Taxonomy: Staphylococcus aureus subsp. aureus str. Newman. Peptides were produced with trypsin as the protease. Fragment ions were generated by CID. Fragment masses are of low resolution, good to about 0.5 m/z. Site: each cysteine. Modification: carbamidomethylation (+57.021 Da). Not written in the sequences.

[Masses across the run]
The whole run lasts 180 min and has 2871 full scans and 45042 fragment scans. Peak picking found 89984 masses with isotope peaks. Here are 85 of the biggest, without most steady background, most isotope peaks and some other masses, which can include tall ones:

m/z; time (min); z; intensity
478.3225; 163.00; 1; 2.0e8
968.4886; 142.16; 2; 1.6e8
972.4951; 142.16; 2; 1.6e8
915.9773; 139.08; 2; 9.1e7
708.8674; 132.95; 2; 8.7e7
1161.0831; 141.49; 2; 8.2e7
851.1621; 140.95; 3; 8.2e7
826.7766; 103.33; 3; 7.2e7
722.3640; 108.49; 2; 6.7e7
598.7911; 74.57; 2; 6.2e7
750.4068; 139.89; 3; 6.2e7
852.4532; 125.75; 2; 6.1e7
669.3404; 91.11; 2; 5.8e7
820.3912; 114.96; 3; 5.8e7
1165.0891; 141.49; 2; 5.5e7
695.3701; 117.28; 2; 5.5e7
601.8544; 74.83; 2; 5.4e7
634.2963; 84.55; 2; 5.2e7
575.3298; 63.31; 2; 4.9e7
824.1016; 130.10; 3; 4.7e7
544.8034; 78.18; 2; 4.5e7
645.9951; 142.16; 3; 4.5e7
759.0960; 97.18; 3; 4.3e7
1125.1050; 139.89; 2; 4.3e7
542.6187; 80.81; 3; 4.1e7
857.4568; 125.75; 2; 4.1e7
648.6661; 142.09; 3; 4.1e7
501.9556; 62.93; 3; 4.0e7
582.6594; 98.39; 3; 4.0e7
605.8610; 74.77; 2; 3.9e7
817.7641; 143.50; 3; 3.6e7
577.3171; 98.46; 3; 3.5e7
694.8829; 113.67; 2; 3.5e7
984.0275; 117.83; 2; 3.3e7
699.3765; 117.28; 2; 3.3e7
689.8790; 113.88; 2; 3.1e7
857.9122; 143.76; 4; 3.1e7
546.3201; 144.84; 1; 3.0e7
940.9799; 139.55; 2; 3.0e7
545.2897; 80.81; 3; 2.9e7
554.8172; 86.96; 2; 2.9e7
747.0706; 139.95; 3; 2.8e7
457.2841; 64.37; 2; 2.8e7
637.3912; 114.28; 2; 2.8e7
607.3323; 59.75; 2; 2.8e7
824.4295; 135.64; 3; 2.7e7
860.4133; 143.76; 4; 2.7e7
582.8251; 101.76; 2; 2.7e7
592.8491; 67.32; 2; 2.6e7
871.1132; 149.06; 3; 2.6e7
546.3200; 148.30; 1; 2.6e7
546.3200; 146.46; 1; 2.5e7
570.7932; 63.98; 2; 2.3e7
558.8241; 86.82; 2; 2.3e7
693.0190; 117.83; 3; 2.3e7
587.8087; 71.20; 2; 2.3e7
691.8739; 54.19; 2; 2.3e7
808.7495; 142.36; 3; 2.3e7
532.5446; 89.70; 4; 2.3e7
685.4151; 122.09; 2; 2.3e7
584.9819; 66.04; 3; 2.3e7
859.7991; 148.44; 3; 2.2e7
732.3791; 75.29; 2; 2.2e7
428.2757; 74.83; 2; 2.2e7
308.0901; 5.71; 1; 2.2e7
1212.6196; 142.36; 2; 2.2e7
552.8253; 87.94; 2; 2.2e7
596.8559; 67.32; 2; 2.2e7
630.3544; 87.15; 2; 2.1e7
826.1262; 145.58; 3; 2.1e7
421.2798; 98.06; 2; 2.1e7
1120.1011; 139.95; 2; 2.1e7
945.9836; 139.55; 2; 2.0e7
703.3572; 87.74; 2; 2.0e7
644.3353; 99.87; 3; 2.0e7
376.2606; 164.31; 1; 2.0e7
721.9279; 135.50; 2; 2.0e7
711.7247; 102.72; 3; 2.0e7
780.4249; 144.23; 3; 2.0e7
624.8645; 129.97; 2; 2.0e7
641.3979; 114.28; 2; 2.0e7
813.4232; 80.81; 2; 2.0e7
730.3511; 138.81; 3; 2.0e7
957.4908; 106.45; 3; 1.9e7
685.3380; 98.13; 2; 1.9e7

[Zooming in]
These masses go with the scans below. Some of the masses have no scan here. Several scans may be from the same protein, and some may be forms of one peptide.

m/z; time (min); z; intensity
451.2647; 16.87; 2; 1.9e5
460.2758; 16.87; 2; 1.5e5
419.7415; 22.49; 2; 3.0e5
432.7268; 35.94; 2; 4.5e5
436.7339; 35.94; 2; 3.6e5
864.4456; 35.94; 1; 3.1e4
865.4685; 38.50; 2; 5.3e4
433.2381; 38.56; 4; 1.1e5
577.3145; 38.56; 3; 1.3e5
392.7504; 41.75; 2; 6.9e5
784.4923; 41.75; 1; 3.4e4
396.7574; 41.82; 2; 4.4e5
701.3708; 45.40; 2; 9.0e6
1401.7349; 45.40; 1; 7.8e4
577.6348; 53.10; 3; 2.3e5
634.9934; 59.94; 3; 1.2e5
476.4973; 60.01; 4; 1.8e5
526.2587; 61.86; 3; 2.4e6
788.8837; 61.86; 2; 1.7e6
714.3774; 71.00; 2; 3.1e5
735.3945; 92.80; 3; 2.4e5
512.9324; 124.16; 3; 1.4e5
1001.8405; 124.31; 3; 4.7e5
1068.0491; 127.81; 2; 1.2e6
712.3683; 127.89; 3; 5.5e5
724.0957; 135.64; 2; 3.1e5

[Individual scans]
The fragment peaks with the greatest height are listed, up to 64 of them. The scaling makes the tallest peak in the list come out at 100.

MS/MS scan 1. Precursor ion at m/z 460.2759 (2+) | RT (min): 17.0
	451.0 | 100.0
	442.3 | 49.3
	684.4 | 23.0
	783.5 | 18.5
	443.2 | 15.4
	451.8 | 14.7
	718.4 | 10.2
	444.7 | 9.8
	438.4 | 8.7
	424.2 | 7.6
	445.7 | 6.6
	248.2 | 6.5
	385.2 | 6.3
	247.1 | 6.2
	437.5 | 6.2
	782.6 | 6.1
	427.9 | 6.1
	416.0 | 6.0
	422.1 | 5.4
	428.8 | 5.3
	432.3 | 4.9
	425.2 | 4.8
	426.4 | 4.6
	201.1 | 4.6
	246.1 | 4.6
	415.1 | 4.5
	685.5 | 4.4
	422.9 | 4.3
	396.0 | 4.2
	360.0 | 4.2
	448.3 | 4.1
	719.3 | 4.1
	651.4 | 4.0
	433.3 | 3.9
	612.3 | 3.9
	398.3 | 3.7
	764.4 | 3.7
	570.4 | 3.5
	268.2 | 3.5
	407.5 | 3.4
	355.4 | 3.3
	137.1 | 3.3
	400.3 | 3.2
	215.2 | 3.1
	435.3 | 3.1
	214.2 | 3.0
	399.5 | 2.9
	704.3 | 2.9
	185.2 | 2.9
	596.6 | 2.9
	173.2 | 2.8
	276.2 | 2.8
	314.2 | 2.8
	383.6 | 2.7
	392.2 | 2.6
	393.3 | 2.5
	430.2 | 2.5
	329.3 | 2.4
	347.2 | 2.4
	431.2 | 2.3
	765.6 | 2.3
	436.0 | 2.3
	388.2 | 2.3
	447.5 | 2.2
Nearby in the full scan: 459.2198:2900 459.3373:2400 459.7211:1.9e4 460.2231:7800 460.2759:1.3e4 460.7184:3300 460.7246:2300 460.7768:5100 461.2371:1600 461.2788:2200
What it could be:
  K(+8)VNTNLGR(+10) | 98%
Fragment annotation: 185.2 (y1) | 355.4 (y3) | 451.0 (prec-18^2+) | 570.4 (y5) | 684.4 (y6) | 685.5 (y6 isotope) | 718.4 (b7-17) | 719.3 (b7-17 isotope) | 783.5 (y7)

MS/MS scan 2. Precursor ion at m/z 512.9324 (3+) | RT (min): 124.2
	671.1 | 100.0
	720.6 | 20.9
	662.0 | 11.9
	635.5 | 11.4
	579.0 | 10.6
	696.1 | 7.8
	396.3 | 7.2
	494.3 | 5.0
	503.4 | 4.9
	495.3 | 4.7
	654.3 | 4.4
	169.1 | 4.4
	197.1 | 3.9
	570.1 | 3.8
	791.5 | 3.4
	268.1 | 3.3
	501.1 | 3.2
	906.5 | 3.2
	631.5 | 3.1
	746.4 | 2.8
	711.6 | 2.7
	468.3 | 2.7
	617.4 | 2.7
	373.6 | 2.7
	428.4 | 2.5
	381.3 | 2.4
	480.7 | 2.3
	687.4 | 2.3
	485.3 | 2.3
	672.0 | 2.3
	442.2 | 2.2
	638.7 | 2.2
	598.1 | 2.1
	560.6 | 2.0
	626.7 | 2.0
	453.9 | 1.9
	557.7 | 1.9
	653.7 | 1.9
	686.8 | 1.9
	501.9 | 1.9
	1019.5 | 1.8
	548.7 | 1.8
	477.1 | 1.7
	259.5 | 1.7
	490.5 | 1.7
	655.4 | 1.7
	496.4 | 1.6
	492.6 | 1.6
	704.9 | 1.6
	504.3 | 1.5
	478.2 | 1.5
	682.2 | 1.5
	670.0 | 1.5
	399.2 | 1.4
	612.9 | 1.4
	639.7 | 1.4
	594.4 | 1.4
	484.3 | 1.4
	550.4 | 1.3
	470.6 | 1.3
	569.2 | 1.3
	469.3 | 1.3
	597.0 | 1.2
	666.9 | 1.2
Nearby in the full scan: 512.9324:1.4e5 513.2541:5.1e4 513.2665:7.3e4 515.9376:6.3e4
What it could be:
  PVAIHLDHGSSFEK | 99%
Fragment annotation: 169.1 (a2) | 197.1 (b2) | 268.1 (b3) | 373.6 (b7^2+) | 381.3 (b4) | 396.3 (y7^2+) | 579.0 (y10^2+) | 635.5 (y11^2+) | 654.3 (y6) | 655.4 (y6 isotope) | 662.0 (y12-18^2+) | 671.1 (y12^2+) | 696.1 (b13^2+) | 720.6 (y13^2+) | 746.4 (b7) | 791.5 (y7) | 906.5 (y8)

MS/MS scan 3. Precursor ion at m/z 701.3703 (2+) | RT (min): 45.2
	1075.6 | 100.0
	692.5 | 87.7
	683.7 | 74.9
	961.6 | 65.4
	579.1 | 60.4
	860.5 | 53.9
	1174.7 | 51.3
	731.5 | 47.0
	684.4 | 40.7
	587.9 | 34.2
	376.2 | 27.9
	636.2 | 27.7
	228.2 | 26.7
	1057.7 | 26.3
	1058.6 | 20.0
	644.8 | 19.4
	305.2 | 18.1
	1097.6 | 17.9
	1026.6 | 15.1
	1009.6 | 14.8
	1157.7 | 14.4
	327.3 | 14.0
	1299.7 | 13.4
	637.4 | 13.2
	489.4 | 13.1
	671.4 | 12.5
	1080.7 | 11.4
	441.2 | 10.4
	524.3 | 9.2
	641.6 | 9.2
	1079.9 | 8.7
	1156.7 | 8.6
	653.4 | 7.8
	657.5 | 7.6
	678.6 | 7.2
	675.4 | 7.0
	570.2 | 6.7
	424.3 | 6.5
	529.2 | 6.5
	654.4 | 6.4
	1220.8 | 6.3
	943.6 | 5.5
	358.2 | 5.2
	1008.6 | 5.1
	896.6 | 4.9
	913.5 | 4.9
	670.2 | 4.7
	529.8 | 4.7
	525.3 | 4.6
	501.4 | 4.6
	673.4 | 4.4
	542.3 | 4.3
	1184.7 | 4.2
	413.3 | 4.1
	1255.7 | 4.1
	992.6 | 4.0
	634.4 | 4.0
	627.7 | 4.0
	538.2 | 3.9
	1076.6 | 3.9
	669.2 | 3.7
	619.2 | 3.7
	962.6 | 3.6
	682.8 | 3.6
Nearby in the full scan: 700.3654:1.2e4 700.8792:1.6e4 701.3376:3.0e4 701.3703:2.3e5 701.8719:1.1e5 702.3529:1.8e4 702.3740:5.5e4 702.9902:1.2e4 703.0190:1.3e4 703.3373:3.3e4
What it could be:
  INVNTENQIASAK | 99%
Fragment annotation: 228.2 (b2) | 305.2 (y3) | 327.3 (b3) | 358.2 (y4-18) | 376.2 (y4) | 413.3 (a4) | 424.3 (b4-17) | 441.2 (b4) | 489.4 (y5) | 524.3 (b5-18) | 542.3 (b5) | 579.1 (y11-18^2+) | 587.9 (y11^2+) | 644.8 (y12^2+) | 653.4 (b6-18) | 671.4 (b6) | 692.5 (prec-18^2+) | 731.5 (y7) | 860.5 (y8) | 896.6 (b8-17) | 913.5 (b8) | 943.6 (y9-18) | 961.6 (y9) | 962.6 (y9 isotope) | 1008.6 (b9-18) | 1009.6 (b9-17) | 1026.6 (b9) | 1057.7 (y10-18) | 1058.6 (y10-18 isotope) | 1075.6 (y10) | 1076.6 (y10 isotope) | 1097.6 (b10) | 1156.7 (y11-18 or a11) | 1157.7 (y11-17) | 1174.7 (y11) | 1184.7 (b11) | 1255.7 (b12)

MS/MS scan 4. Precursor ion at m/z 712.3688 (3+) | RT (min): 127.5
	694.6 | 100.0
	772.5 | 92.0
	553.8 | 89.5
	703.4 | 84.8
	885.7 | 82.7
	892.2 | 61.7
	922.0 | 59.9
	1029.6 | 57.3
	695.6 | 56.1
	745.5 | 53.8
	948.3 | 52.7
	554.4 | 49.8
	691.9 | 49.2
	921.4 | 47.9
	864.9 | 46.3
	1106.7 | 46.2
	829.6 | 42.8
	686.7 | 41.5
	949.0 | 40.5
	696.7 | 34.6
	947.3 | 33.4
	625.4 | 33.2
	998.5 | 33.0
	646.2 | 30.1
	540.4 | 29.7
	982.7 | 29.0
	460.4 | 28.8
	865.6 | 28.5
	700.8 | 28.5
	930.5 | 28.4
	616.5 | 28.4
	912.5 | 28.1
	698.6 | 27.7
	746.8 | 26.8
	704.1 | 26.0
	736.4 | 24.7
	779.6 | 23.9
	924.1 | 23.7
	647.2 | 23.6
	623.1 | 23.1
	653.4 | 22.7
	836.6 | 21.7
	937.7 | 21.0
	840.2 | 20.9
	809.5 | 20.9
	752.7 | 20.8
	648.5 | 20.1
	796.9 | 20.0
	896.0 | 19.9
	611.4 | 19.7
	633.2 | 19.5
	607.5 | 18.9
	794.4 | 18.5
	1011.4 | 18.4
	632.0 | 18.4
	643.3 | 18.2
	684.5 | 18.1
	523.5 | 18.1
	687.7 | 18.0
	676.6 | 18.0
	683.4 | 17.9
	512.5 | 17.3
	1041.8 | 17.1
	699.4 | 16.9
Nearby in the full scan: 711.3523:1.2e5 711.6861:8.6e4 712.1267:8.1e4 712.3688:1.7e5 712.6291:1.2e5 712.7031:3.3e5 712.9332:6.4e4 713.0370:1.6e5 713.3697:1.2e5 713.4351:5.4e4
What it could be:
  EITEAVTEGVPTYVSVFAGR(+10) | 99%
Fragment annotation: 460.4 (y4) | 553.8 (y10^2+) | 632.0 (y12^2+) | 643.3 (b6) | 646.2 (y6) | 745.5 (y7) | 746.8 (y14^2+) | 796.9 (y15^2+) | 829.6 (b16-18^2+) | 930.5 (b9) | 947.3 (y18^2+) | 1029.6 (b10) | 1106.7 (y10)

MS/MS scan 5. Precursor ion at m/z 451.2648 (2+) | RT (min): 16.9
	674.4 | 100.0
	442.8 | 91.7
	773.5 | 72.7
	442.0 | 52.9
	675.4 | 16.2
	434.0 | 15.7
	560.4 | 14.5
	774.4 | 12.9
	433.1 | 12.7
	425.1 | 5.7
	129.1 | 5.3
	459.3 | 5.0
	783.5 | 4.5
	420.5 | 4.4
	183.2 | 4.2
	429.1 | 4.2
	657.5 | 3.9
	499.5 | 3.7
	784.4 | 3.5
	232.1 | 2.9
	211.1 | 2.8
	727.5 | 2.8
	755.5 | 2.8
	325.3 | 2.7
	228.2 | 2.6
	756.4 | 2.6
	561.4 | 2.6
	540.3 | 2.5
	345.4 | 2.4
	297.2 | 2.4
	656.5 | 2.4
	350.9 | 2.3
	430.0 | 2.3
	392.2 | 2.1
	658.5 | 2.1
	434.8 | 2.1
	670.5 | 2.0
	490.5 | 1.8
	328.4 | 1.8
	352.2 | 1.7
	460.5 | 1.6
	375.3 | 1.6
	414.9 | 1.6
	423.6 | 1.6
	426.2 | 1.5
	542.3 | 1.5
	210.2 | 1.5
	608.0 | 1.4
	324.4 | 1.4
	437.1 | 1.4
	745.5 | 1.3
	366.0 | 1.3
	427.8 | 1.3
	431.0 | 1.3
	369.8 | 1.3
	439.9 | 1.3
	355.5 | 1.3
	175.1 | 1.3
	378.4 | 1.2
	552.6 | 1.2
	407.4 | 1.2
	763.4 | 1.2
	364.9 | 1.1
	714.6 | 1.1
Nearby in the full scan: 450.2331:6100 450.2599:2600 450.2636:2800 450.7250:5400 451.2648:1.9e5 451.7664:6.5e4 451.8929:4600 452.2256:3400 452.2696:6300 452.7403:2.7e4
What it could be:
  KVNTNLGR | 99%
Fragment annotation: 211.1 (b2-17) | 228.2 (b2) | 232.1 (y2) | 325.3 (b3-17) | 442.0 (prec-18^2+) | 459.3 (y4) | 540.3 (b5-17) | 560.4 (y5) | 561.4 (y5 isotope) | 656.5 (y6-18) | 674.4 (y6) | 675.4 (y6 isotope) | 727.5 (b7) | 755.5 (y7-18) | 773.5 (y7) | 774.4 (y7 isotope)

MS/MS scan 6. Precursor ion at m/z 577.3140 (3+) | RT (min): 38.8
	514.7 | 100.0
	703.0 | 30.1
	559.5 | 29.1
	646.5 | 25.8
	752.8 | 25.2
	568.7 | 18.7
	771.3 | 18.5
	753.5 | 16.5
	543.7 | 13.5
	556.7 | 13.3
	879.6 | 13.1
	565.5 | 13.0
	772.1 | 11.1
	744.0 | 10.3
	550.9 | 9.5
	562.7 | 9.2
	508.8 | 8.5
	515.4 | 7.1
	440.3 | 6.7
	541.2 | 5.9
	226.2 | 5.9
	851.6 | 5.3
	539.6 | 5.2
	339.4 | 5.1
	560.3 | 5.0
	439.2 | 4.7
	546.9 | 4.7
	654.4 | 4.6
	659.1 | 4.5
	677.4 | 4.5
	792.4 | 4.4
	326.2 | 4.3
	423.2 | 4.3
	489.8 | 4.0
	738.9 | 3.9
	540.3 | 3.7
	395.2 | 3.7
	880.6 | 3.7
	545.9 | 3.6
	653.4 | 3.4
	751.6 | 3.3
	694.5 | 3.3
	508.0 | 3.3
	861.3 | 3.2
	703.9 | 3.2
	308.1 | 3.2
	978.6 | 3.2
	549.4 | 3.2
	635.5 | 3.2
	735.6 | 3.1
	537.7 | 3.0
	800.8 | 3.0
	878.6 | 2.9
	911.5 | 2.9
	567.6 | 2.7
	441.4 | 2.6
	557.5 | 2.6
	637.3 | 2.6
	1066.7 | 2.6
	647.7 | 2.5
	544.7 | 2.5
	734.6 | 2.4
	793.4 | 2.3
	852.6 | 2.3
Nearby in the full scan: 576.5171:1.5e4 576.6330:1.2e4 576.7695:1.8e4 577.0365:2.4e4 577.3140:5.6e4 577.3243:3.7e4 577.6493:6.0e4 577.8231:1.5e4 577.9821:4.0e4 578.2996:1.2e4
What it could be:
  TSHITIVVSDGK(+8)EEAK(+8) | 99%
Fragment annotation: 226.2 (y2) | 326.2 (b3) | 439.2 (b4) | 440.3 (y8^2+) | 514.7 (y14^3+) | 539.6 (y10^2+) | 540.3 (b5) | 543.7 (y15^3+) | 635.5 (b6-18) | 646.5 (y12^2+) | 653.4 (b6) | 677.4 (y6) | 703.0 (y13^2+) | 734.6 (b7-18) | 744.0 (b14-18^2+) | 752.8 (b14^2+ or b7) | 771.3 (y14^2+) | 792.4 (y7) | 793.4 (y7 isotope) | 851.6 (b8) | 852.6 (b8 isotope) | 879.6 (y8) | 880.6 (y8 isotope) | 978.6 (y9)

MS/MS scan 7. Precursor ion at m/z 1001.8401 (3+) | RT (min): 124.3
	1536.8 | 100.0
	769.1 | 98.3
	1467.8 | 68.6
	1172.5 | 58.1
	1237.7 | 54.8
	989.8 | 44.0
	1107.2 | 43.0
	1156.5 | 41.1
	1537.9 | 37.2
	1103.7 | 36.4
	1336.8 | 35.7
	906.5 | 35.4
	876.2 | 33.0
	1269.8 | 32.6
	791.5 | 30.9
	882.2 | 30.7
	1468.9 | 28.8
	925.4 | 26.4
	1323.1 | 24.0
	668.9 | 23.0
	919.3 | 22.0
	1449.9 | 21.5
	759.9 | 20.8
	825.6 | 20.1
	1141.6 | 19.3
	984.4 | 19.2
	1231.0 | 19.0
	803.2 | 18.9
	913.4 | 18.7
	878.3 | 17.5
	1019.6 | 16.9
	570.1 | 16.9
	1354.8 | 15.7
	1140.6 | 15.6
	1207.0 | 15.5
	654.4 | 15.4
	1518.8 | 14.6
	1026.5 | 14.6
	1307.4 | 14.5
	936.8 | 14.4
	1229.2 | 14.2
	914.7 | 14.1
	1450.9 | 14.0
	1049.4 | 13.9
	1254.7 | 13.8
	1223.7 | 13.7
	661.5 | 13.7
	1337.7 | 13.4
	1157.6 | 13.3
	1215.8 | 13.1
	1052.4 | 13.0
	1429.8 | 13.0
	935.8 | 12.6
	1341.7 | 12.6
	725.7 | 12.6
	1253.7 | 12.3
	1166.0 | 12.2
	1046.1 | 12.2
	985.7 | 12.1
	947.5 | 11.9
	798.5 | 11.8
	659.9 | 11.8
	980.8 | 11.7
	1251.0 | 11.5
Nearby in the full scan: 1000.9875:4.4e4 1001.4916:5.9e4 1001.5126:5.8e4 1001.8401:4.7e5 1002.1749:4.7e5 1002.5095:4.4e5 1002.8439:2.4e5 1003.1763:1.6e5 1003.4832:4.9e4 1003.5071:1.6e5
Relative to scan 2, this peptide measures about 1466.72 Da heavier. The peaks in common include that scan's y6, y7 and y8. Moved by the same mass, divided by the ion's charge: scan 2's b7^2+ to 1107.2 (b20^2+ here).
What it could be:
  MVEGLMHDLNITIPVAIHLDHGSSFEK | 99%
Fragment annotation: 654.4 (y6) | 661.5 (b6) | 769.1 (y14^2+) | 791.5 (y7) | 798.5 (b7) | 825.6 (y15^2+ or y22^3+) | 876.2 (y16^2+) | 882.2 (y24^3+) | 906.5 (y8) | 913.4 (b8) | 980.8 (y18-18^2+) | 989.8 (y18^2+) | 1019.6 (y9) | 1026.5 (b9) | 1046.1 (y19^2+) | 1103.7 (y20^2+) | 1107.2 (b20^2+) | 1140.6 (b10) | 1156.5 (y10) | 1157.6 (y10 isotope) | 1172.5 (y21^2+) | 1237.7 (y22^2+) | 1253.7 (b11) | 1269.8 (y11) | 1323.1 (y24^2+) | 1354.8 (b12) | 1467.8 (b13) | 1468.9 (b13 isotope) | 1518.8 (y14-18) | 1536.8 (y14) | 1537.9 (y14 isotope)

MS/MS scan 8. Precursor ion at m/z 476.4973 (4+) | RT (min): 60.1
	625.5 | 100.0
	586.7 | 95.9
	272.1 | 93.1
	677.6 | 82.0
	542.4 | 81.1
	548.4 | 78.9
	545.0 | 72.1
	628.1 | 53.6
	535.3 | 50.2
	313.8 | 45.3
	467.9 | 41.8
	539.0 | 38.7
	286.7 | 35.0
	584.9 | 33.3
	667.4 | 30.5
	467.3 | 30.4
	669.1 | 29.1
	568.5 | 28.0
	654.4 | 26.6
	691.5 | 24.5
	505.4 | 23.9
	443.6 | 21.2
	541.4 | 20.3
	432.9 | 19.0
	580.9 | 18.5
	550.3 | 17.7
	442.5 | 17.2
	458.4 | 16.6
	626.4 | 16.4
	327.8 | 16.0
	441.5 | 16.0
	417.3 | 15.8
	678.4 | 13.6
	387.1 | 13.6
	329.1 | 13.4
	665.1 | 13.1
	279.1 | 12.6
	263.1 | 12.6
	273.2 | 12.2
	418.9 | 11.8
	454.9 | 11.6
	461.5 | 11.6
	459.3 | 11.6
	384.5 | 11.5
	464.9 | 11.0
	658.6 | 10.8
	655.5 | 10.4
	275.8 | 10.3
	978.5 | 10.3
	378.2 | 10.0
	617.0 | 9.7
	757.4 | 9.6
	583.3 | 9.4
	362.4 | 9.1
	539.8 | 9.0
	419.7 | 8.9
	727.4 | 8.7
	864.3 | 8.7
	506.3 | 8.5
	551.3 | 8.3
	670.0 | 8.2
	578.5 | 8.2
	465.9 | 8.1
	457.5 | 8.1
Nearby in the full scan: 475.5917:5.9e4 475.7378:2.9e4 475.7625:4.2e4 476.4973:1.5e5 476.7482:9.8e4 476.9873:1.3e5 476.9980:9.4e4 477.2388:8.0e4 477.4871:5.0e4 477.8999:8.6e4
What it could be:
  AVRDVLNNDKEVYDPR | 99%
Fragment annotation: 272.1 (y2) | 275.8 (y4^2+) | 327.8 (b6^2+) | 387.1 (y3) | 541.4 (b5) | 545.0 (b14^3+) | 550.3 (y4) | 551.3 (y4 isotope) | 568.5 (y9^2+) | 625.5 (y10^2+) | 628.1 (b11^2+) | 654.4 (b6) | 655.5 (b6 isotope) | 677.6 (b12^2+)

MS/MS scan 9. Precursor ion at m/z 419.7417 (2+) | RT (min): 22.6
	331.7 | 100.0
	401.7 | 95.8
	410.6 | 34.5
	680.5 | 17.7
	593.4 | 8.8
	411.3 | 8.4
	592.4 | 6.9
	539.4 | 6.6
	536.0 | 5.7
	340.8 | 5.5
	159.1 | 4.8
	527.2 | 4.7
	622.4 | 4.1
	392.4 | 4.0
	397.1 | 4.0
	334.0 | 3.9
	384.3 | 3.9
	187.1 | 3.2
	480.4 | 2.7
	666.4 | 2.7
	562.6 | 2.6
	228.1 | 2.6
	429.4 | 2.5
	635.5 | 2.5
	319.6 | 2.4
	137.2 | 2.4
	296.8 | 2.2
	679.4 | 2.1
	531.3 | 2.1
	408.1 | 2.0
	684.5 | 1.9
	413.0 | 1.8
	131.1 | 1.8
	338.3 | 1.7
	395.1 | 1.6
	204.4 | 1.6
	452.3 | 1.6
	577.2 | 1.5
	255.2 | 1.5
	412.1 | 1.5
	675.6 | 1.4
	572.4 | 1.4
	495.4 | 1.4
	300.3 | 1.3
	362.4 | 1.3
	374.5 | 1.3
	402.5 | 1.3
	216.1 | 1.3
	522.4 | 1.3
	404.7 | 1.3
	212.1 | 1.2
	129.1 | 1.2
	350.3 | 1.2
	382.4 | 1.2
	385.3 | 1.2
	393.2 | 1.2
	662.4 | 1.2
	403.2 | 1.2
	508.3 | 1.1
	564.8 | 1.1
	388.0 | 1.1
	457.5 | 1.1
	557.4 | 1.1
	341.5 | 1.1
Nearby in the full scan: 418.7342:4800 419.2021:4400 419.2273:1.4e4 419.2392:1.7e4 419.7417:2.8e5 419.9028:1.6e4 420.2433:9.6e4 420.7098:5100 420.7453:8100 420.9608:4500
What it could be:
  ASSPVIEK(+8) | 98%
Fragment annotation: 137.2 (y1-18) | 159.1 (b2) | 228.1 (b3-18) | 331.7 (y6-18^2+) | 340.8 (y6^2+) | 384.3 (y7^2+) | 397.1 (y3) | 410.6 (prec-18^2+) | 593.4 (y5) | 666.4 (b7-18) | 680.5 (y6)

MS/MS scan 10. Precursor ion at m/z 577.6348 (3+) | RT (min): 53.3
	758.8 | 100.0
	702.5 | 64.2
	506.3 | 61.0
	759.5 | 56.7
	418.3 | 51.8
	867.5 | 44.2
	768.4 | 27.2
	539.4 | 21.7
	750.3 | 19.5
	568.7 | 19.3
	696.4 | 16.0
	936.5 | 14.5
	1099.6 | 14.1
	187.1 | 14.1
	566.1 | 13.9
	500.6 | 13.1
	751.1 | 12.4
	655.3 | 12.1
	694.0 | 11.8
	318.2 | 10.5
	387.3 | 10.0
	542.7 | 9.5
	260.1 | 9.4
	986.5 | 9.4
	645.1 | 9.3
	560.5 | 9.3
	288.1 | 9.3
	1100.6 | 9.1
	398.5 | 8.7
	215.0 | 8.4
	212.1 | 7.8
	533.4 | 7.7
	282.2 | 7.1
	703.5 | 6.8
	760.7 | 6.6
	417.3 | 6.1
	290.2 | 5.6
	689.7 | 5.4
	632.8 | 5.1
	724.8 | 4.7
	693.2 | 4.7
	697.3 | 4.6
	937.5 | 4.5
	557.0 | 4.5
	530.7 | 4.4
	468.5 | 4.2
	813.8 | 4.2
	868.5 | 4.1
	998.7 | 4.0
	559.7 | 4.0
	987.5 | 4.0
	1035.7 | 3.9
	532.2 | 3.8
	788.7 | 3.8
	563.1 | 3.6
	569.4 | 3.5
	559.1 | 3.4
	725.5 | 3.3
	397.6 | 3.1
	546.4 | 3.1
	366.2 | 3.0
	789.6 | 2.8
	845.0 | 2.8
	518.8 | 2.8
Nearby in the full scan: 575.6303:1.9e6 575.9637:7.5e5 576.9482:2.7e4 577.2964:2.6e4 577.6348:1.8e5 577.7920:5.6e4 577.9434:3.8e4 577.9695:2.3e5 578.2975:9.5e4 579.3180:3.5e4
What it could be:
  DVLNNDK(+8)EVYDPR(+10)K(+8) | 99%
Fragment annotation: 187.1 (a2) | 215.0 (b2) | 398.5 (y6^2+) | 418.3 (y3) | 506.3 (y12^3+) | 533.4 (y4) | 539.4 (b5-17 or y13^3+) | 696.4 (y5) | 697.3 (y5 isotope) | 702.5 (y11^2+) | 758.8 (y12^2+) | 936.5 (b8) | 937.5 (b8 isotope) | 1035.7 (b9)

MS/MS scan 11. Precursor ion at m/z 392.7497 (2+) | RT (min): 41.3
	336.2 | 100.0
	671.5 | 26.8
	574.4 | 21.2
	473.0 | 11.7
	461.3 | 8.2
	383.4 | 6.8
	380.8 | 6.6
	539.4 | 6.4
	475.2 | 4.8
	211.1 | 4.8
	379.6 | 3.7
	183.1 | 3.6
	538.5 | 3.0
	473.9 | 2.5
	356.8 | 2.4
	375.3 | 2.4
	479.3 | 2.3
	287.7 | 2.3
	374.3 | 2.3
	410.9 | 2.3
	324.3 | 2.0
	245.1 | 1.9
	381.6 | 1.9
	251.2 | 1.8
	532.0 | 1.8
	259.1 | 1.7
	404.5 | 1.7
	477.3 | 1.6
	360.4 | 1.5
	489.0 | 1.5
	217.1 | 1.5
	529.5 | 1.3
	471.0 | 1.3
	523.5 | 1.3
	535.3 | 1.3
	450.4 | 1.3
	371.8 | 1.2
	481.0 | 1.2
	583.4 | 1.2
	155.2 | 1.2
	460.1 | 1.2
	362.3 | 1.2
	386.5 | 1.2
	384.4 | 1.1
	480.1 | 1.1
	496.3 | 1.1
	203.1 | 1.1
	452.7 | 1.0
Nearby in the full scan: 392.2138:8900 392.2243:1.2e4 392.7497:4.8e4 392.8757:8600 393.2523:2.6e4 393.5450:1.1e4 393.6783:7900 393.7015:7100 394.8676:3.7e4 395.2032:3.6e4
What it could be:
  IPIVNTK | 90%
Fragment annotation: 183.1 (a2) | 211.1 (b2) | 287.7 (y5^2+) | 324.3 (b3) | 336.2 (y6^2+) | 461.3 (y4) | 574.4 (y5) | 671.5 (y6)

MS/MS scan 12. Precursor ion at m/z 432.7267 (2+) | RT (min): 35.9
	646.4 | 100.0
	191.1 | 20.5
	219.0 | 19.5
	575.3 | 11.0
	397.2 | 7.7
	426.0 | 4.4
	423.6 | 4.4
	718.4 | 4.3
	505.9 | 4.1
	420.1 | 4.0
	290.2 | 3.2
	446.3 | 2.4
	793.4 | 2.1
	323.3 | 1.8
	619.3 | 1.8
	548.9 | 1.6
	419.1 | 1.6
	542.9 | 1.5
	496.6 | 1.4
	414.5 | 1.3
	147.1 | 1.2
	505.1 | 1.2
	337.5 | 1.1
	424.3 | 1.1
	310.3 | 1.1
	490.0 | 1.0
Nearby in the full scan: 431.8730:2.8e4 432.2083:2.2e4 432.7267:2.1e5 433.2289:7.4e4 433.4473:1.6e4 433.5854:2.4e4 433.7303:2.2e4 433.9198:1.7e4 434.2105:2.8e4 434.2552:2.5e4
What it could be:
  AFAEEAVK | 99%
Fragment annotation: 147.1 (y1) | 191.1 (a2) | 219.0 (b2) | 290.2 (b3) | 397.2 (y7^2+) | 446.3 (y4) | 575.3 (y5) | 619.3 (b6) | 646.4 (y6) | 718.4 (b7) | 793.4 (y7)

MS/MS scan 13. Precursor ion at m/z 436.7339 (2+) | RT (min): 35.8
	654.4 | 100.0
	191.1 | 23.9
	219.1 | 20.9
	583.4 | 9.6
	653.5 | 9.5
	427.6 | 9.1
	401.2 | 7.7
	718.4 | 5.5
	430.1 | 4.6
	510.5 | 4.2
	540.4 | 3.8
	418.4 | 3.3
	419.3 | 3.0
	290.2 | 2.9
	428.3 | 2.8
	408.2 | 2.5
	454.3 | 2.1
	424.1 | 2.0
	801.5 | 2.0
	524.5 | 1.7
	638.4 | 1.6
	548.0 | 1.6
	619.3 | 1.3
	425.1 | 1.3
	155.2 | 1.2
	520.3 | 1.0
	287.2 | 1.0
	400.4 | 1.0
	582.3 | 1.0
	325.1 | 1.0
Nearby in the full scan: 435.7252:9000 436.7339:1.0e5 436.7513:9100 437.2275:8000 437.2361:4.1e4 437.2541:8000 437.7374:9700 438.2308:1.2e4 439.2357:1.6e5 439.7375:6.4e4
Compared with scan 12, the neutral mass is about 8.01 Da heavier. Shared peaks include that scan's b2, b3, b6 and b7. Shifted by that mass: scan 12's y1 to 155.2, y4 to 454.3, y5 to 583.4, y6 to 654.4.
What it could be:
  AFAEEAVK(+8) | 99%
Fragment annotation: 155.2 (y1) | 191.1 (a2) | 219.1 (b2) | 290.2 (b3) | 427.6 (prec-18^2+) | 454.3 (y4) | 583.4 (y5) | 619.3 (b6) | 654.4 (y6) | 718.4 (b7)

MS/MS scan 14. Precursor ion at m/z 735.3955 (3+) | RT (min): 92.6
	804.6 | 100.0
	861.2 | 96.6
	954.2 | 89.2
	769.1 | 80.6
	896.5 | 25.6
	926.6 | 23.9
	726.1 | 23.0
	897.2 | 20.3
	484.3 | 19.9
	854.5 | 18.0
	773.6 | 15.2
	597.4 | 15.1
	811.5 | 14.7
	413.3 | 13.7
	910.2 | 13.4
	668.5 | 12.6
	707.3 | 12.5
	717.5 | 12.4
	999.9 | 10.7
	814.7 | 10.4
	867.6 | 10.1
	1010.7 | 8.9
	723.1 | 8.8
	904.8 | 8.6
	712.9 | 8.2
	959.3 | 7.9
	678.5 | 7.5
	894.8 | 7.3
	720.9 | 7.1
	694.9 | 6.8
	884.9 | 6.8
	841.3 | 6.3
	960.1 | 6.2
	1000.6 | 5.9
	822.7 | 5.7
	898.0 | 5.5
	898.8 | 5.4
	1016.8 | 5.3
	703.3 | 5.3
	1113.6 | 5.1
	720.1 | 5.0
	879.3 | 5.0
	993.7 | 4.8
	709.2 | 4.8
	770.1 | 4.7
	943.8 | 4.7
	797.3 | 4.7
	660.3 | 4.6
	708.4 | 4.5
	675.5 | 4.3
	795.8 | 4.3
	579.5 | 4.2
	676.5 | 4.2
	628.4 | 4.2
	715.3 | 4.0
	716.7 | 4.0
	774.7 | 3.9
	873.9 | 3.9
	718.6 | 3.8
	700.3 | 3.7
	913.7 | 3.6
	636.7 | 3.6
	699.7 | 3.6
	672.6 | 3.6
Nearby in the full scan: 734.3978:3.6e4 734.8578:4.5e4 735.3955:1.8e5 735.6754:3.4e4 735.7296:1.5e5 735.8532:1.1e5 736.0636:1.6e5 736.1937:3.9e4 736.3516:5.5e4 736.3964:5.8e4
What it could be:
  (+26)-TGIDALAPALGSVHGPYKGEPK | 40%
Fragment annotation: 413.3 (b4) | 484.3 (b5) | 579.5 (b6-18) | 597.4 (b6) | 628.4 (y12^2+) | 668.5 (b7) | 769.1 (y15^2+) | 804.6 (y16^2+) | 861.2 (y17^2+) | 896.5 (y18^2+) | 954.2 (y19^2+) | 1010.7 (y20^2+)

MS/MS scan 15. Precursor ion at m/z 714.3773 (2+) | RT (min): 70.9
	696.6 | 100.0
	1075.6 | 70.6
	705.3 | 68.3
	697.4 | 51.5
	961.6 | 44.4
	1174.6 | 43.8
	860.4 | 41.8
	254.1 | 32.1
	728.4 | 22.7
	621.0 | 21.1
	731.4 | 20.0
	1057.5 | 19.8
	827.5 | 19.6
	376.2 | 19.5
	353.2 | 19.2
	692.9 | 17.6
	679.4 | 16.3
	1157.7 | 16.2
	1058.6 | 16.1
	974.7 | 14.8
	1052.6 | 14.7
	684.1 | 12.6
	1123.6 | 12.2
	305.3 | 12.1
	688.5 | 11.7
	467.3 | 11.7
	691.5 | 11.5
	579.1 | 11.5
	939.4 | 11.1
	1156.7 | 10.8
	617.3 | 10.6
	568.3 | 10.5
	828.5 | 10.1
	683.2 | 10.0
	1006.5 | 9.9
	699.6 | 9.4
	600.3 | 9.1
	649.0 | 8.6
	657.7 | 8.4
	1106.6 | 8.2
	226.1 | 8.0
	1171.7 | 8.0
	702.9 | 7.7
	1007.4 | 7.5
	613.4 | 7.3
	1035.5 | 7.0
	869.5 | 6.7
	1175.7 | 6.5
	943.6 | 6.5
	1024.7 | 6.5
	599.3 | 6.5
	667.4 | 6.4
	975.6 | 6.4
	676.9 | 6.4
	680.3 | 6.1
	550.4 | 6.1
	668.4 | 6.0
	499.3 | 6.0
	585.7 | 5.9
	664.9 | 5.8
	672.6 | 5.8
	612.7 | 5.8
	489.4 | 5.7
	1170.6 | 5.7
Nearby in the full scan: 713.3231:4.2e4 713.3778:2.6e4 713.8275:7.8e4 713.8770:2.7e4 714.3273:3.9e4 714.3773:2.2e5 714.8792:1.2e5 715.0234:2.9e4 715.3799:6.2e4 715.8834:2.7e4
Against scan 3, the neutral mass is about 26.01 Da heavier. Shared peaks include scan 3's y3, y4, y5, y7, y8, y9, y10 and y11. Shifted by that mass: scan 3's b2 to 254.1, b3 to 353.2, b4 to 467.3, b5 to 568.3, b8 to 939.4.
What it could be:
  (+26)-INVNTENQIASAK | 80%
Fragment annotation: 226.1 (a2) | 254.1 (b2) | 305.3 (y3) | 353.2 (b3) | 376.2 (y4) | 467.3 (b4) | 489.4 (y5) | 550.4 (b5-18) | 568.3 (b5) | 599.3 (y6-18) | 617.3 (y6) | 679.4 (b6-18) | 705.3 (prec-18^2+) | 731.4 (y7) | 860.4 (y8) | 939.4 (b8) | 943.6 (y9-18) | 961.6 (y9) | 1035.5 (b9-17) | 1052.6 (b9) | 1057.5 (y10-18) | 1075.6 (y10) | 1106.6 (b10-17) | 1123.6 (b10) | 1156.7 (y11-18) | 1157.7 (y11-17) | 1174.6 (y11) | 1175.7 (y11 isotope)

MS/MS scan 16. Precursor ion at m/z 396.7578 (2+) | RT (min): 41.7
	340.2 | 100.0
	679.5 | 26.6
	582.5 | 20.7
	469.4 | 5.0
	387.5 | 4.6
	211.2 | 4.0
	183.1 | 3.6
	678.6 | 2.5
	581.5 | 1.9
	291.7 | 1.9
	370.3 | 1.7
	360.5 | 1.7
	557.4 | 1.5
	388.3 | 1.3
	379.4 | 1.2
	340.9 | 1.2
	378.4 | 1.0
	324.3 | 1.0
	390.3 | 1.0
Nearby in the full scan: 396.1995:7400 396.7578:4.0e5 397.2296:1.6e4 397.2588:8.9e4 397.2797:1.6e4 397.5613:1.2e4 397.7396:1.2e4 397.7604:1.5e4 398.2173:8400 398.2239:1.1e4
Compared with scan 11, the neutral mass is about 8.02 Da heavier. The peaks in common include scan 11's b2 and b3. Moved by the same mass, divided by the ion's charge: scan 11's y4 to 469.4, y5 to 582.5, y6 to 679.5, y6^2+ to 340.2.
What it could be:
  IPIVNTK(+8) | 99%
Fragment annotation: 183.1 (a2) | 211.2 (b2) | 324.3 (b3) | 340.2 (y6^2+) | 370.3 (y3) | 469.4 (y4) | 582.5 (y5) | 679.5 (y6)

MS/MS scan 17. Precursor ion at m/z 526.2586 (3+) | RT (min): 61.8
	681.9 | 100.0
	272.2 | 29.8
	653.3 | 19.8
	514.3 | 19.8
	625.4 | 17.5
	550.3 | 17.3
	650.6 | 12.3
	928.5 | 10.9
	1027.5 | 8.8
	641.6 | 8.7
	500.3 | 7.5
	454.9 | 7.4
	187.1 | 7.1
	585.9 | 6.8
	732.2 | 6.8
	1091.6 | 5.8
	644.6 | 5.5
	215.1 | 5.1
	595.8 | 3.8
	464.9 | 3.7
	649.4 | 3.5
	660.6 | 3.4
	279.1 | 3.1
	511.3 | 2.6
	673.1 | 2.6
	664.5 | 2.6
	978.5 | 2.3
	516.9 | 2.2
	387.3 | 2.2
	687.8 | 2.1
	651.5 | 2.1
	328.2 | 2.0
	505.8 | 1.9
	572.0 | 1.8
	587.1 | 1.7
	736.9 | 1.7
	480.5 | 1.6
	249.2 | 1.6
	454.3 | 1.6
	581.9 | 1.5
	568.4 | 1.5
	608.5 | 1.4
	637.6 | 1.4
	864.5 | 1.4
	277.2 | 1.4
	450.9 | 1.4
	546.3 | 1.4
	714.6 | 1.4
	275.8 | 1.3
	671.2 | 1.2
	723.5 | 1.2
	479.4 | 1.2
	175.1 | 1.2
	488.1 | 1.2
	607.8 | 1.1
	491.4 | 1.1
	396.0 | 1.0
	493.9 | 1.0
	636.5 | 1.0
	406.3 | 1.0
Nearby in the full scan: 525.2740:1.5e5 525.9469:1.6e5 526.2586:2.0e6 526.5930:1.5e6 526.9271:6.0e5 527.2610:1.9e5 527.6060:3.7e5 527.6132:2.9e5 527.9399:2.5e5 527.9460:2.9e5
Against scan 8, the neutral mass is about 326.21 Da lighter. The peaks in common include scan 8's y2, y3, y4 and y10^2+. Shifted by that mass, divided by the ion's charge: that scan's b5 to 215.1 (b2 here), b11^2+ to 464.9 (b8^2+ here), b12^2+ to 514.3 (b9^2+ here).
What it could be:
  DVLNNDKEVYDPR | 99%
Fragment annotation: 187.1 (a2) | 215.1 (b2) | 272.2 (y2) | 387.3 (y3) | 454.9 (y11^3+) | 464.9 (b8^2+) | 511.3 (y8^2+) | 514.3 (b9^2+) | 550.3 (y4) | 595.8 (b10^2+) | 625.4 (y10^2+) | 649.4 (y5) | 653.3 (b11^2+ or b6-18) | 681.9 (y11^2+) | 928.5 (b8) | 1027.5 (b9)

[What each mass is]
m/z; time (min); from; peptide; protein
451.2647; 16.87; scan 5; KVNTNLGR; Transaldolase (A0A0H3K955)
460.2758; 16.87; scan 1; K(+8)VNTNLGR(+10); Transaldolase (A0A0H3K955)
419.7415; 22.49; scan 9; ASSPVIEK(+8); rplV
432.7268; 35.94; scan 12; AFAEEAVK; Transaldolase (A0A0H3K955)
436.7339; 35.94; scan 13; AFAEEAVK(+8); Transaldolase (A0A0H3K955)
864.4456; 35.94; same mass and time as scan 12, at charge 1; AFAEEAVK; Transaldolase (A0A0H3K955)
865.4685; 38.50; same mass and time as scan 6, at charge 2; TSHITIVVSDGK(+8)EEAK(+8); rplV
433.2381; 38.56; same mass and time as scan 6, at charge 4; TSHITIVVSDGK(+8)EEAK(+8); rplV
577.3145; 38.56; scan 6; TSHITIVVSDGK(+8)EEAK(+8); rplV
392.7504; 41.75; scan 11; IPIVNTK; Transaldolase (A0A0H3K955)
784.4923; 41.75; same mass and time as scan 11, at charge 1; IPIVNTK; Transaldolase (A0A0H3K955)
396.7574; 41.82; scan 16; IPIVNTK(+8); Transaldolase (A0A0H3K955)
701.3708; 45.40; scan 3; INVNTENQIASAK; fba
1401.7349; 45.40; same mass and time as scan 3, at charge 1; INVNTENQIASAK; fba
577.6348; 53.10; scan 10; DVLNNDK(+8)EVYDPR(+10)K(+8); fba
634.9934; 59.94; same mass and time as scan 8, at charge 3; AVRDVLNNDKEVYDPR; fba
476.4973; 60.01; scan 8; AVRDVLNNDKEVYDPR; fba
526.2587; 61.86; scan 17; DVLNNDKEVYDPR; fba
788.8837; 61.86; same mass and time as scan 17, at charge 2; DVLNNDKEVYDPR; fba
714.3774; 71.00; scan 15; (+26)-INVNTENQIASAK (uncertain); fba, if the peptide is right
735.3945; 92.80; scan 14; (+26)-TGIDALAPALGSVHGPYKGEPK (only a guess); fba, if the peptide is right
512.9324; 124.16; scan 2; PVAIHLDHGSSFEK; fba
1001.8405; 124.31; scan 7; MVEGLMHDLNITIPVAIHLDHGSSFEK; fba
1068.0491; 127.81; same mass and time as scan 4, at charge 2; EITEAVTEGVPTYVSVFAGR(+10); Transaldolase (A0A0H3K955)
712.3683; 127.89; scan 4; EITEAVTEGVPTYVSVFAGR(+10); Transaldolase (A0A0H3K955)
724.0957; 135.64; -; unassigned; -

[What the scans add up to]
- Scans 1, 4, 5, 11, 12, 13 and 16: 4 peptides of Transaldolase (NWMN_1672, A0A0H3K955). These scans cover residues 47-54, 91-97, 128-147 and 205-212 of its 237 residues.
- Scans 2, 3, 7, 8, 10 and 17: 6 peptides of Fructose-bisphosphate aldolase (fba, P67477). These scans cover residues 66-92 and 230-259 of its 286 residues. Scans 14 and 15 may belong here too.
- Scans 6 and 9: 2 peptides of Large ribosomal subunit protein uL22 (rplV, A6QJ87). These scans cover residues 42-49 and 100-115 of its 117 residues.